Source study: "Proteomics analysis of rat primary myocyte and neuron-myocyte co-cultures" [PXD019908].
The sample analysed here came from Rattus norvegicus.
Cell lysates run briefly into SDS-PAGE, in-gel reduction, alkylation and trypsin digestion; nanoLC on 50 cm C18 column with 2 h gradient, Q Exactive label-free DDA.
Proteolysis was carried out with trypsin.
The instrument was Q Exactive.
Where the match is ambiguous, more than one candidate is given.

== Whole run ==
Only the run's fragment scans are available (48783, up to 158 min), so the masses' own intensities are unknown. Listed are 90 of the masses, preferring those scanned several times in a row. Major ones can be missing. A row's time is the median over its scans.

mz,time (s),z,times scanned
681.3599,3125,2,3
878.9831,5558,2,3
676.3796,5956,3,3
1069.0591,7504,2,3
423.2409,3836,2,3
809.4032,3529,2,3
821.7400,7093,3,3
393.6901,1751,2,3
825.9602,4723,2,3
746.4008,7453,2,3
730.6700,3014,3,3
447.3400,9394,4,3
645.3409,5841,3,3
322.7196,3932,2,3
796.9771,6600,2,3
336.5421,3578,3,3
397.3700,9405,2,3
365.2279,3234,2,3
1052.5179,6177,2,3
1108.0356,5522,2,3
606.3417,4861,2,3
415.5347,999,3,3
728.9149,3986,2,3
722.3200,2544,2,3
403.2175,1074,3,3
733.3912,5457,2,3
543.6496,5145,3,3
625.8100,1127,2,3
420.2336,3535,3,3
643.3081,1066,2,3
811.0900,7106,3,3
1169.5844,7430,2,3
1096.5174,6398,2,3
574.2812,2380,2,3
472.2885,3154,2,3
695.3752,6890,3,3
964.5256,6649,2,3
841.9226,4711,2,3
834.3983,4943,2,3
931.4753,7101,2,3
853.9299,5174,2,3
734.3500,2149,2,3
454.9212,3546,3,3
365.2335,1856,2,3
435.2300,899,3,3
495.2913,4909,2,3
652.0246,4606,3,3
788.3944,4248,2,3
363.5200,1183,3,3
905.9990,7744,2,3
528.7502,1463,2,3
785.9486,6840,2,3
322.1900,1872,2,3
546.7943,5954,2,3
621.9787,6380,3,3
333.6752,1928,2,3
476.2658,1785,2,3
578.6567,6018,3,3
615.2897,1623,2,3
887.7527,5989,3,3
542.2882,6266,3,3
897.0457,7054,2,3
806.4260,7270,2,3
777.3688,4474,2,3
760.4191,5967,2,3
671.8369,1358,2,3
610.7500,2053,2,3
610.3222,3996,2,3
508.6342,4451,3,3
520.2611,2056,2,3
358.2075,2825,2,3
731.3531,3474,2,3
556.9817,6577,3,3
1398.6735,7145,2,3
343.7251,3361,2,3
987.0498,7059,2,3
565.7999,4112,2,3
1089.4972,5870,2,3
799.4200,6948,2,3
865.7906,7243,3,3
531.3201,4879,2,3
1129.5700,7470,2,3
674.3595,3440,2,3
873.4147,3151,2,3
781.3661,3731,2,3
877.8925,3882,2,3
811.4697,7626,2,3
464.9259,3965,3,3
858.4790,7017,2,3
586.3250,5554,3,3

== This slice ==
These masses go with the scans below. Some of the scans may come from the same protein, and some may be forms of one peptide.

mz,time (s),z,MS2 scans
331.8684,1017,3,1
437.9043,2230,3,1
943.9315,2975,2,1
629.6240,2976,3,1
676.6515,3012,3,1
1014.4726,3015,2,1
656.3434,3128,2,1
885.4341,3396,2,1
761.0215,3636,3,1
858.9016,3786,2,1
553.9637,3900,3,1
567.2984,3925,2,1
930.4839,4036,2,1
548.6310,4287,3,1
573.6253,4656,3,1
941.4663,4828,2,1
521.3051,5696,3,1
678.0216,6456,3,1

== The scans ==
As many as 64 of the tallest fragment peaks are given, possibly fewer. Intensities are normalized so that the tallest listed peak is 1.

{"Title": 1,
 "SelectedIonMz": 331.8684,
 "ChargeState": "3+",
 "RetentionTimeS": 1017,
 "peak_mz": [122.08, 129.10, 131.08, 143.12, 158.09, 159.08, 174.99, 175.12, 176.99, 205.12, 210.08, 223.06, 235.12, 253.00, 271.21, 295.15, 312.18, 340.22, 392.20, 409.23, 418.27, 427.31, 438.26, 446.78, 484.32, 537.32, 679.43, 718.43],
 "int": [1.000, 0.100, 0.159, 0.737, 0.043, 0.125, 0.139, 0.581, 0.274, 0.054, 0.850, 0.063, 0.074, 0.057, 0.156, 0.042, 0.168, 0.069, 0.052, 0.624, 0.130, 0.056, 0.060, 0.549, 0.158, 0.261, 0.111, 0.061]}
Match: no peptide assigned

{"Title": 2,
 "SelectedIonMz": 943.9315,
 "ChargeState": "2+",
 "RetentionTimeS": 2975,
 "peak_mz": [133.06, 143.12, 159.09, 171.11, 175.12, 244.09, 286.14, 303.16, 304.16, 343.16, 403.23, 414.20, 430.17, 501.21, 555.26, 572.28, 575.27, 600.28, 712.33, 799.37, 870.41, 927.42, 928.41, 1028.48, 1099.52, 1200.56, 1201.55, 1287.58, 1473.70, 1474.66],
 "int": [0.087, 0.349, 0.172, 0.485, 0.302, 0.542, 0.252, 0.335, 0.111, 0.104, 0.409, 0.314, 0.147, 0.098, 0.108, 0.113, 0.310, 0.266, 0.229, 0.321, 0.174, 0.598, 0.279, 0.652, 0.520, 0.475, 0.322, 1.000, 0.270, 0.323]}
Match: AVDQWSTATGASHGDVER
Match probability: 99%
Annotated peaks:
  175.12 y1
  304.16 y2
  403.23 y3
  575.27 y5
  712.33 y6
  799.37 y7
  870.41 y8
  927.42 y9
  1028.48 y10
  1099.52 y11
  1200.56 y12
  1287.58 y13
  1473.70 y14
  171.11 b2
  286.14 b3
  414.20 b4
  600.28 b5
  143.12 a2
  572.28 a5
  244.09 internal DQ
  343.16 internal VDQ
  430.17 internal DQW
  159.09 immonium W

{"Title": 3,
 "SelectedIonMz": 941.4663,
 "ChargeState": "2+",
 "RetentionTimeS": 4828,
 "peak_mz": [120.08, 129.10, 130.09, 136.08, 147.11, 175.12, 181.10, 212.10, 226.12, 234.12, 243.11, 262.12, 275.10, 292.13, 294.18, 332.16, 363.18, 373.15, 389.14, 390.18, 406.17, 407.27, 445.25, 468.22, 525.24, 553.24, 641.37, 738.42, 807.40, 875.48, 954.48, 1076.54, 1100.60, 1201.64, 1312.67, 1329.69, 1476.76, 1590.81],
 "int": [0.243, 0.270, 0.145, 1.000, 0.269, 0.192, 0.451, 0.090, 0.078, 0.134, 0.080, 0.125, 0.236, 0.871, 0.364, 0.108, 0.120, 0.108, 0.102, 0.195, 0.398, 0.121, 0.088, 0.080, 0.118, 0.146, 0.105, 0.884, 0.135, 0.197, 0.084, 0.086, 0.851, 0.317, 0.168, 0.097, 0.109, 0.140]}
Match: YQNFQTPQHPSFLFK
Match probability: 99%
Annotated peaks:
  147.11 y1
  294.18 y2
  407.27 y3
  641.37 y5
  738.42 y6
  875.48 y7
  1100.60 y9
  1201.64 y10
  1329.69 y11
  1476.76 y12
  1590.81 y13
  292.13 b2
  406.17 b3
  553.24 b4
  129.10 y1-18
  130.09 y1-17
  1312.67 y11-17
  275.10 b2-17
  389.14 b3-17
  226.12 internal PQ
  243.11 internal QN
  332.16 internal PSF
  363.18 internal PQH
  390.18 internal QNF
  120.08 immonium F
  136.08 immonium Y

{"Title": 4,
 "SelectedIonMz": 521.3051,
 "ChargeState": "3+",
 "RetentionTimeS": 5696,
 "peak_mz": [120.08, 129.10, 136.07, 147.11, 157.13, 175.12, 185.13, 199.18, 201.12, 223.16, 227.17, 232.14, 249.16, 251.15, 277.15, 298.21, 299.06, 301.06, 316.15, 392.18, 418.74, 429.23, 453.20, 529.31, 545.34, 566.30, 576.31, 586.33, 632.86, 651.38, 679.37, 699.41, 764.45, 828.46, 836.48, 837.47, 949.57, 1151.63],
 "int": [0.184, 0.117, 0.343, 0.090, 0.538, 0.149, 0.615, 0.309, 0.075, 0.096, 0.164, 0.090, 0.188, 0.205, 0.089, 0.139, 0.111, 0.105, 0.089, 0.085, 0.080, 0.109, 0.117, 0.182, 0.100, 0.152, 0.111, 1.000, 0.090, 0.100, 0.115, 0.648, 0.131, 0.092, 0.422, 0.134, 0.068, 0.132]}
Match: IALLSDIHLGPTVGR
Match probability: 99%
Annotated peaks:
  175.12 y1
  232.14 y2
  529.31 y5
  586.33 y6
  699.41 y7
  836.48 y8
  418.74 y8(2+)
  949.57 y9
  1151.63 y11
  576.31 y11(2+)
  632.86 y12(2+)
  185.13 b2
  298.21 b3
  157.13 a2
  199.18 internal LL-28
  201.12 internal LS
  223.16 internal IH-28
  227.17 internal LL
  251.15 internal IH
  429.23 internal LLSD

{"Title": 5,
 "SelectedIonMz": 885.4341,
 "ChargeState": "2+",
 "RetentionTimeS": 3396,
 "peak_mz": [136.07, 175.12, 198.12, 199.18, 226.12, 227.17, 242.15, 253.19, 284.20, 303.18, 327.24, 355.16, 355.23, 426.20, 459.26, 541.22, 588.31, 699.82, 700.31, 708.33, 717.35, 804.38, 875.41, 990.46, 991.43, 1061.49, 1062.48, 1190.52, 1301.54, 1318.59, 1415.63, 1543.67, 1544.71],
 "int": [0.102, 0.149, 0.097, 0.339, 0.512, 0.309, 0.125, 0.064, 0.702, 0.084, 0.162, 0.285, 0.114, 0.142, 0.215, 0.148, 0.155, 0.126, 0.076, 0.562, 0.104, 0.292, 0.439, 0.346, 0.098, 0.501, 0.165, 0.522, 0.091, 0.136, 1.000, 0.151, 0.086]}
Match: LLGAPQEADASEEGVQR
Match probability: 99%
Annotated peaks:
  175.12 y1
  303.18 y2
  459.26 y4
  588.31 y5
  717.35 y6
  804.38 y7
  875.41 y8
  990.46 y9
  1061.49 y10
  1190.52 y11
  1318.59 y12
  1415.63 y13
  708.33 y13(2+)
  227.17 b2
  284.20 b3
  355.23 b4
  1301.54 y12-17
  699.82 y13-17(2+)
  199.18 a2
  198.12 internal PQ-28
  226.12 internal PQ
  242.15 internal LGA
  355.16 internal PQE
  426.20 internal APQE
  541.22 internal PQEAD

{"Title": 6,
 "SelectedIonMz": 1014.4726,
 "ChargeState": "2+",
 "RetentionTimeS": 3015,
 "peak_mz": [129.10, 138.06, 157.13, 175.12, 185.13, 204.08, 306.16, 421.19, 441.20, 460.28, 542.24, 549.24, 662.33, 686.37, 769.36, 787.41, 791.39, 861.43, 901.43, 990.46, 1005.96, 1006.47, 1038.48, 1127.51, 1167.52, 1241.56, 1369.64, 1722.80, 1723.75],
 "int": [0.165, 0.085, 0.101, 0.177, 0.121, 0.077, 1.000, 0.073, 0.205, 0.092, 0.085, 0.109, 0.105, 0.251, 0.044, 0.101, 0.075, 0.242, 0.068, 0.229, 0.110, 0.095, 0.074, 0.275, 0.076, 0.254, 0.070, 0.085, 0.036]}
Match: ALEDETKNHEAQIQDMR
Match probability: 99%
Annotated peaks:
  175.12 y1
  306.16 y2
  421.19 y3
  549.24 y4
  662.33 y5
  861.43 y7
  990.46 y8
  1127.51 y9
  1241.56 y10
  1369.64 y11
  185.13 b2
  901.43 b8
  1038.48 b9
  1167.52 b10
  1722.80 b15
  791.39 y13-18(2+)
  769.36 b7-18
  157.13 a2
  1005.96 p-17(2+)

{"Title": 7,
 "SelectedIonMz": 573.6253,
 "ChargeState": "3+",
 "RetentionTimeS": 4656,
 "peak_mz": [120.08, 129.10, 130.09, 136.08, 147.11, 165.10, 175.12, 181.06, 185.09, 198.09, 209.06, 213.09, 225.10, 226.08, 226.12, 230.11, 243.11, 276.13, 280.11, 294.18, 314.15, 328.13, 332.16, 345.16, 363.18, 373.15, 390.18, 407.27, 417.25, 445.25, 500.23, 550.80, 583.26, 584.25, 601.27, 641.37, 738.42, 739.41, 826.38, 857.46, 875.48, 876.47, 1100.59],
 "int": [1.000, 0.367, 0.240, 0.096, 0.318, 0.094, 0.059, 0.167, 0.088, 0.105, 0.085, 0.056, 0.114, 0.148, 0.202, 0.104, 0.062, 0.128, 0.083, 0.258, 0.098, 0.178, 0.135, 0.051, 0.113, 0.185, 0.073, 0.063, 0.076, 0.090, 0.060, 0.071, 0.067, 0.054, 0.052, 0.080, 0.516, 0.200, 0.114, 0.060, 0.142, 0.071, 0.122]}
Compared with scan 3, this peptide measures about 163.06 Da lighter. Shared peaks include that scan's y1, y2, y3, y5, y6, y7 and y9. Moved by the same mass: scan 3's b3 to 243.11 (b2 here), b4 to 390.18 (b3 here).
Match: QNFQTPQHPSFLFK
Match probability: 99%
Annotated peaks:
  147.11 y1
  294.18 y2
  407.27 y3
  641.37 y5
  738.42 y6
  875.48 y7
  1100.59 y9
  550.80 y9(2+)
  243.11 b2
  390.18 b3
  129.10 y1-18
  130.09 y1-17
  857.46 y7-18
  225.10 b2-18
  226.08 b2-17
  373.15 b3-17
  500.23 b4-18
  601.27 b5-18
  826.38 b7-18
  185.09 internal PS
  226.12 internal PQ
  230.11 internal QT
  276.13 internal FQ
  314.15 internal PSF-18
  332.16 internal PSF
  363.18 internal PQH
  120.08 immonium F

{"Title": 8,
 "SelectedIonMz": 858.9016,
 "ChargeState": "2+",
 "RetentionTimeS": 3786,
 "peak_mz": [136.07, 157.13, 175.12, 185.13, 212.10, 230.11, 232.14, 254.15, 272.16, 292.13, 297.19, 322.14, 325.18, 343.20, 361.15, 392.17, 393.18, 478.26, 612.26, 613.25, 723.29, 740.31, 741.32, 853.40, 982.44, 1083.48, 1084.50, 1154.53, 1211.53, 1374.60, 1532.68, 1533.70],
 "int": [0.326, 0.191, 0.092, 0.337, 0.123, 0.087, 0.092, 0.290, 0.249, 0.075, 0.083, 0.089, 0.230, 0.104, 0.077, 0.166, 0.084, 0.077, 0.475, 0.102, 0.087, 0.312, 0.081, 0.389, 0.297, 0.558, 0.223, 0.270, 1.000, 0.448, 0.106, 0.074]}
Match: LASAYGATELQGYC(+57.02)GR
Match probability: 99%
Annotated peaks:
  175.12 y1
  232.14 y2
  392.17 y3
  612.26 y5
  740.31 y6
  853.40 y7
  982.44 y8
  1083.48 y9
  1154.53 y10
  1211.53 y11
  1374.60 y12
  1532.68 y14
  185.13 b2
  272.16 b3
  343.20 b4
  723.29 y6-17
  254.15 b3-18
  325.18 b4-18
  157.13 a2
  212.10 internal ASA-18
  230.11 internal ASA
  292.13 internal AYG
  322.14 internal SAY
  136.07 immonium Y

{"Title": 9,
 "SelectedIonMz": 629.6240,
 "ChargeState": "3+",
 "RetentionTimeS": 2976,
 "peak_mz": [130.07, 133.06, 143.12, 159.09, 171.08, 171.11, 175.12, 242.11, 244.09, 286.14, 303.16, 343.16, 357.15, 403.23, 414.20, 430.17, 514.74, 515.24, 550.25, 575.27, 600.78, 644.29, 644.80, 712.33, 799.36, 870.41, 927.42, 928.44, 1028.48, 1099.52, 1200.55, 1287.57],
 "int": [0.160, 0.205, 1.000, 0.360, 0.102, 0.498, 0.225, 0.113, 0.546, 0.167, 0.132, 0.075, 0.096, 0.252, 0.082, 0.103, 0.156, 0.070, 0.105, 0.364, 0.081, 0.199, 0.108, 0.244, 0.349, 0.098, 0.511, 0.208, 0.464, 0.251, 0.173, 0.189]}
Same neutral mass as scan 2, at another charge and at about the same time. Recurring here: scan 2's y6, y7, y8, y9, y10, y11, y12 and y13.
Match: AVDQWSTATGASHGDVER
Match probability: 99%
Annotated peaks:
  175.12 y1
  403.23 y3
  575.27 y5
  712.33 y6
  799.36 y7
  870.41 y8
  927.42 y9
  1028.48 y10
  514.74 y10(2+)
  1099.52 y11
  550.25 y11(2+)
  1200.55 y12
  600.78 y12(2+)
  1287.57 y13
  644.29 y13(2+)
  171.11 b2
  286.14 b3
  414.20 b4
  143.12 a2
  244.09 internal DQ
  343.16 internal VDQ
  430.17 internal DQW
  159.09 immonium W

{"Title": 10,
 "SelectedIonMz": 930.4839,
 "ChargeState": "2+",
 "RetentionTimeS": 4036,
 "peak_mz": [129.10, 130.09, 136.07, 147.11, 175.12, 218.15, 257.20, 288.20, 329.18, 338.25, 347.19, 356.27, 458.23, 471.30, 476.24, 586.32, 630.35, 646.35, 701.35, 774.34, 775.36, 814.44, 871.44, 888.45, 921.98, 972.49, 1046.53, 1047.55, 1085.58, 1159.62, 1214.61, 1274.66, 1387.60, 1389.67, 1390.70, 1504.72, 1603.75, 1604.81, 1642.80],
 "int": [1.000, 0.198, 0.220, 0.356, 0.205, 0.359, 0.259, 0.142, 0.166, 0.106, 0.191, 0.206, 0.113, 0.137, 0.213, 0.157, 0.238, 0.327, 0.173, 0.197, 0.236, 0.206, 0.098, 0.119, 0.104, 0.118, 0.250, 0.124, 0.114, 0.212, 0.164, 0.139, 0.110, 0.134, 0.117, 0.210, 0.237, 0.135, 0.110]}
Match: KKVDDDLGTIEGLEEAK
Match probability: 99%
Annotated peaks:
  147.11 y1
  218.15 y2
  347.19 y3
  476.24 y4
  646.35 y6
  888.45 y8
  1046.53 y10
  1159.62 y11
  1274.66 y12
  1389.67 y13
  1504.72 y14
  1603.75 y15
  257.20 b2
  356.27 b3
  471.30 b4
  586.32 b5
  701.35 b6
  814.44 b7
  871.44 b8
  972.49 b9
  1085.58 b10
  1214.61 b11
  1642.80 b15
  129.10 y1-18
  130.09 y1-17
  329.18 y3-18
  458.23 y4-18
  338.25 b3-18
  921.98 p-17(2+)

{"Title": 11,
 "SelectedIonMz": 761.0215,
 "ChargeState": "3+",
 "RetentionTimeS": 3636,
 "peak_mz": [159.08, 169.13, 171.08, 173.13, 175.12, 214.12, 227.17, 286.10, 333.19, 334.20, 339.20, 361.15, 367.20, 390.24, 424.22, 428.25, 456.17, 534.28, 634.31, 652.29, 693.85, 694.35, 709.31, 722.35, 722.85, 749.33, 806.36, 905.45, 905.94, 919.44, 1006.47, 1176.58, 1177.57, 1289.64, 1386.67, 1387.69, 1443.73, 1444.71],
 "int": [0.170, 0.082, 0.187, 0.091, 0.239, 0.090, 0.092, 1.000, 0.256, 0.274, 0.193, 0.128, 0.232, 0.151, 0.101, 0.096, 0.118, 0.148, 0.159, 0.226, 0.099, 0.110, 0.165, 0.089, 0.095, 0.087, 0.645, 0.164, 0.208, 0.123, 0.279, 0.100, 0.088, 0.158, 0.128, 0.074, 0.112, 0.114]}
Match: GEP(+15.99)GDP(+15.99)GPVGPP(+15.99)GLSIGDEDSKR
Match probability: 65%
Annotated peaks:
  175.12 y1
  390.24 y3
  634.31 y5
  749.33 y6
  806.36 y7
  919.44 y8
  1006.47 y9
  1176.58 y11
  1289.64 y12
  1386.67 y13
  693.85 y13(2+)
  722.35 y14(2+)
  905.45 y18(2+)
  159.08 a2
  286.10 internal P(+15.99)GD
  367.20 internal P(+15.99)GPV
  456.17 internal P(+15.99)GDP(+15.99)G
  694.35 y13(2+) isotope
  722.85 y14(2+) isotope

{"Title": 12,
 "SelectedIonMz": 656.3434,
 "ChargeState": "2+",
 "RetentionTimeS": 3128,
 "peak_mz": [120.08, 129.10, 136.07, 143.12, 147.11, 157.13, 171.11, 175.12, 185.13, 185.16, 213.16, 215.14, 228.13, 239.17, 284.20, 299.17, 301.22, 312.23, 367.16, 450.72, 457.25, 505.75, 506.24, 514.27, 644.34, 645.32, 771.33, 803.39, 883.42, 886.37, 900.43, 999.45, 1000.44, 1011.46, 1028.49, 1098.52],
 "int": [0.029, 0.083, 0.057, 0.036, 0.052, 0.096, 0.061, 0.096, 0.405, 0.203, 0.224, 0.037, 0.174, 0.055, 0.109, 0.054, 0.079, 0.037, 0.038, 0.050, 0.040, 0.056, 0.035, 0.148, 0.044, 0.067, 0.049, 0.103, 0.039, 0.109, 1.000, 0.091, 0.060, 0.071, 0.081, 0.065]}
Match: IAVQPGTMGPQGR
Match probability: 99%
Annotated peaks:
  175.12 y1
  457.25 y4
  514.27 y5
  645.32 y6
  803.39 y8
  900.43 y9
  450.72 y9(2+)
  1028.49 y10
  185.13 b2
  284.20 b3
  883.42 y9-17
  1011.46 y10-17
  505.75 y10-18(2+)
  506.24 y10-17(2+)
  157.13 a2
  143.12 internal AV-28
  171.11 internal AV
  228.13 internal VQ
  299.17 internal AVQ

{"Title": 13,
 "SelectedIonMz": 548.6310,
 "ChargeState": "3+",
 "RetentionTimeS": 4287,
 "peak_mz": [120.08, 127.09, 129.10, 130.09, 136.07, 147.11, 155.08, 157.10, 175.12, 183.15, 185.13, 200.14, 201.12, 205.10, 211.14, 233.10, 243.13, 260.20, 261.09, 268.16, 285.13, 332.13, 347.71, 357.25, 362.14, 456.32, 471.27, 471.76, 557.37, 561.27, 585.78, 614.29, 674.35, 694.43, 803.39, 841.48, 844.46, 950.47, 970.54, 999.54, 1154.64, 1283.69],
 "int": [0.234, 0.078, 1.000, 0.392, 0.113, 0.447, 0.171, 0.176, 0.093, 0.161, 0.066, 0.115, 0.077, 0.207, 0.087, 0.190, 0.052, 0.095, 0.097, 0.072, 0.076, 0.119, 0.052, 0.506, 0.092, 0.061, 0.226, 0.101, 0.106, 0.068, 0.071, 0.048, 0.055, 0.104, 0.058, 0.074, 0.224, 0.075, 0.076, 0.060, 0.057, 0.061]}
Match: KTMEALEFHTVPLK
Match probability: 99%
Annotated peaks:
  147.11 y1
  260.20 y2
  357.25 y3
  456.32 y4
  557.37 y5
  694.43 y6
  347.71 y6(2+)
  841.48 y7
  970.54 y8
  1154.64 y10
  1283.69 y11
  561.27 b5
  674.35 b6
  803.39 b7
  950.47 b8
  129.10 y1-18
  130.09 y1-17
  585.78 b10-18(2+)
  183.15 internal PL-28
  185.13 internal AL
  201.12 internal TV
  205.10 internal TM-28
  211.14 internal PL
  233.10 internal TM
  243.13 internal LE
  261.09 internal ME
  285.13 internal FH
  332.13 internal MEA
  362.14 internal TME
  120.08 immonium F

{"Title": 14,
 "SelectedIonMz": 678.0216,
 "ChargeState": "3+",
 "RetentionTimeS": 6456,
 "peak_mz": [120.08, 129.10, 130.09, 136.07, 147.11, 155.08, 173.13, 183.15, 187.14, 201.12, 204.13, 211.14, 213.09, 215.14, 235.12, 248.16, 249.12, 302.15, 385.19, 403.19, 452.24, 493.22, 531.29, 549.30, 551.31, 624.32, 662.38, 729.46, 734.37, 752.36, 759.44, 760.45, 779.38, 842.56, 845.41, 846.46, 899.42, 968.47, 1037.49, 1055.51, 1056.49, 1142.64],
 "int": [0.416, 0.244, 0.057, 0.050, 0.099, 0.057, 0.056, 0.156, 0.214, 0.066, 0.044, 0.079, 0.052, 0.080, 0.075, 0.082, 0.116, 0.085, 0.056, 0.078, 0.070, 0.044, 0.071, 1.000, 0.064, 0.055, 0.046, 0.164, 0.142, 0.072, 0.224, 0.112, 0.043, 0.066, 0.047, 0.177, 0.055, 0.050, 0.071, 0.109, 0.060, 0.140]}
Match: EFPHLGAFSSLSPIPGFTK
Match probability: 99%
Annotated peaks:
  147.11 y1
  248.16 y2
  452.24 y4
  549.30 y5
  662.38 y6
  759.44 y7
  846.46 y8
  624.32 b5
  752.36 b7
  129.10 y1-18
  130.09 y1-17
  531.29 y5-18
  493.22 b4-18
  734.37 b7-18
  968.47 b9-18
  1055.51 b10-18
  249.12 a2
  155.08 internal PG
  173.13 internal SL-28
  183.15 internal PI-28
  201.12 internal SL
  211.14 internal PI
  235.12 internal PH
  302.15 internal PGF
  403.19 internal PGFT
  120.08 immonium F

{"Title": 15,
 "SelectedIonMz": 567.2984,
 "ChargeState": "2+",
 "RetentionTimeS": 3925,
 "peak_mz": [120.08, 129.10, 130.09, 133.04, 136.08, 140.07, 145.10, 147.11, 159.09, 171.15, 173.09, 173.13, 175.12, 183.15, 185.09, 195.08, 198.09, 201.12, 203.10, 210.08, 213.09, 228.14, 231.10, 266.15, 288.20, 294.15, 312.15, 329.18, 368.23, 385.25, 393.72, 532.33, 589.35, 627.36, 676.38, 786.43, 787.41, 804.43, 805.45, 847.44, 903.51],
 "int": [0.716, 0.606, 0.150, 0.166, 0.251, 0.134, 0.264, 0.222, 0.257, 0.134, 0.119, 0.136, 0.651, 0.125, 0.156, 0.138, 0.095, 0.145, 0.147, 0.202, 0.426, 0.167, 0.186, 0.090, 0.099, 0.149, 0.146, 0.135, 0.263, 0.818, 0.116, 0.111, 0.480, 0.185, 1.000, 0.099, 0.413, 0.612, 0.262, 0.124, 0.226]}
Match: ETVQSGFPLR
Match probability: 99%
Annotated peaks:
  175.12 y1
  288.20 y2
  385.25 y3
  532.33 y4
  589.35 y5
  676.38 y6
  804.43 y7
  903.51 y8
  231.10 b2
  368.23 y3-17
  786.43 y7-18
  787.41 y7-17
  393.72 y7-18(2+)
  213.09 b2-18
  312.15 b3-18
  203.10 a2
  173.13 internal TV-28
  201.12 internal TV
  228.14 internal VQ
  329.18 internal TVQ
  120.08 immonium F

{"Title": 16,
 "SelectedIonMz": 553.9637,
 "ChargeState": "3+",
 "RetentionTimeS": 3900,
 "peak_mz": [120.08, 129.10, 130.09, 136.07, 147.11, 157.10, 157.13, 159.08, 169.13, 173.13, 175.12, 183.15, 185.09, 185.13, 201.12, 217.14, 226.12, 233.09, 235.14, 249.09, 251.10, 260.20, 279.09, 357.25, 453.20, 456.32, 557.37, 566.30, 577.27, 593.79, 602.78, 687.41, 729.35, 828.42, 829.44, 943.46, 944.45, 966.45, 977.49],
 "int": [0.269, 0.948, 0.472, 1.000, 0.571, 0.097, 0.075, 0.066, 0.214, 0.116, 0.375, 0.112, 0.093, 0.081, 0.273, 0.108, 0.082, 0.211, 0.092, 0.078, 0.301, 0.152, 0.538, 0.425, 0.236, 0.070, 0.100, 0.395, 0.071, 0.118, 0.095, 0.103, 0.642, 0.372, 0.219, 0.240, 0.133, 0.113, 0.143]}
Against scan 13, this peptide measures about 16.00 Da heavier. The peaks in common include scan 13's y1, y2, y3, y4 and y5. Moved by the same mass: that scan's b5 to 577.27, b8 to 966.45.
Match: KTM(+15.99)EALEFHTVPLK
Match probability: 99%
Annotated peaks:
  147.11 y1
  260.20 y2
  357.25 y3
  456.32 y4
  557.37 y5
  577.27 b5
  966.45 b8
  602.78 b10(2+)
  129.10 y1-18
  130.09 y1-17
  593.79 b10-18(2+)
  120.08 immonium F

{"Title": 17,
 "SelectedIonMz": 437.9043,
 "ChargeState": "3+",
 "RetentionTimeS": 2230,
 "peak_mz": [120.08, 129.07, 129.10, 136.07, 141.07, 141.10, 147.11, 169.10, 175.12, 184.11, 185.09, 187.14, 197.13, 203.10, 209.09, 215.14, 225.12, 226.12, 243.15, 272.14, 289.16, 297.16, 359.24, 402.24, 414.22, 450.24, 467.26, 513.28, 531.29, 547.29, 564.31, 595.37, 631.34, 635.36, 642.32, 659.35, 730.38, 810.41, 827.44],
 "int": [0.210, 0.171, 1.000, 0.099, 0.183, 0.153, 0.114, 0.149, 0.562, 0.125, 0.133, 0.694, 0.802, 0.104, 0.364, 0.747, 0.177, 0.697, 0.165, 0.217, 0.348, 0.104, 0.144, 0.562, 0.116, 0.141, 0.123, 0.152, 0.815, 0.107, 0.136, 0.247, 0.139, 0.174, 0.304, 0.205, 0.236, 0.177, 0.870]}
Match: ELNKPAQEINR
Match probability: 99%
Annotated peaks:
  175.12 y1
  289.16 y2
  402.24 y3
  531.29 y4
  659.35 y5
  730.38 y6
  827.44 y7
  414.22 y7(2+)
  272.14 y2-17
  513.28 y4-18
  642.32 y5-17
  810.41 y7-17
  225.12 b2-18
  467.26 b4-18
  564.31 b5-18
  635.36 b6-18
  215.14 a2
  141.10 internal PA-28
  169.10 internal PA
  243.15 internal NK
  297.16 internal PAQ

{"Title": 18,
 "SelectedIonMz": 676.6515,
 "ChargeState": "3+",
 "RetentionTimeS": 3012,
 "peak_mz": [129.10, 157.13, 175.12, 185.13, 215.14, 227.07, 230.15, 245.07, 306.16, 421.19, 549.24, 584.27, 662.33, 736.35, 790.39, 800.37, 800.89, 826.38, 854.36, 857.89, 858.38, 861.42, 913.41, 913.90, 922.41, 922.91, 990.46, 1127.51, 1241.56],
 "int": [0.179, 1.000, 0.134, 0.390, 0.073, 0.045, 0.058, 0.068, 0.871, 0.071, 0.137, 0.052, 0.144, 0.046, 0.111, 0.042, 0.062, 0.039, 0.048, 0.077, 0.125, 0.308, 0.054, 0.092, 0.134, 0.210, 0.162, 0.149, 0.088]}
Same neutral mass as scan 6, in a different charge state and at about the same time. The peaks in common include scan 6's y2, y3, y4, y5, y7, y8, y9 and y10.
Match: ALEDETKNHEAQIQDMR
Match probability: 99%
Annotated peaks:
  175.12 y1
  306.16 y2
  421.19 y3
  549.24 y4
  662.33 y5
  790.39 y6
  861.42 y7
  990.46 y8
  1127.51 y9
  1241.56 y10
  800.37 y13(2+)
  857.89 y14(2+)
  922.41 y15(2+)
  185.13 b2
  584.27 b10(2+)
  913.41 y15-18(2+)
  913.90 y15-17(2+)
  157.13 a2
  230.15 internal TK
  245.07 internal ED
  858.38 y14(2+) isotope
  922.91 y15(2+) isotope

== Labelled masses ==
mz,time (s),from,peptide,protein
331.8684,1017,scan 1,unlabelled,-
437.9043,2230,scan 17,ELNKPAQEINR,Mgp
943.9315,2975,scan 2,AVDQWSTATGASHGDVER,Lgals3bp
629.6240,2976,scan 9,AVDQWSTATGASHGDVER,Lgals3bp
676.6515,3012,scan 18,ALEDETKNHEAQIQDMR,Myh10
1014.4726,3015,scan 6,ALEDETKNHEAQIQDMR,Myh10
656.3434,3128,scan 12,IAVQPGTMGPQGR,Col4a2
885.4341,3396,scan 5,LLGAPQEADASEEGVQR,Cst3
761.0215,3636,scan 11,GEP(+15.99)GDP(+15.99)GPVGPP(+15.99)GLSIGDEDSKR (uncertain),"Col4a2, if the peptide is right"
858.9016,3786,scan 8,LASAYGATELQGYC(+57.02)GR,Lgals3bp
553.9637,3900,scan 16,KTM(+15.99)EALEFHTVPLK,Lgals3bp
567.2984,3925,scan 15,ETVQSGFPLR,Abcg3l2
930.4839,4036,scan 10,KKVDDDLGTIEGLEEAK,Myh10
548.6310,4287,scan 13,KTMEALEFHTVPLK,Lgals3bp
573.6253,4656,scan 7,QNFQTPQHPSFLFK,Lgals3bp
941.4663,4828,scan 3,YQNFQTPQHPSFLFK,Lgals3bp
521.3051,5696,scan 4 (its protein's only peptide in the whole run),IALLSDIHLGPTVGR,Tmppe (rests on one peptide)
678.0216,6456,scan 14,EFPHLGAFSSLSPIPGFTK,Mlycd

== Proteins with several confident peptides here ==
- Scans 2, 3, 7, 8, 9, 13 and 16: 5 peptides of Galectin-3-binding protein (Lgals3bp, O70513). These scans cover residues 230-245, 324-341, 376-389 and 447-461 of its 574 residues.
- Scans 6, 10 and 18: 2 peptides of Myosin-10 (Myh10, Q9JLT0). These scans cover residues 1182-1198 and 1378-1394 of its 1976 residues.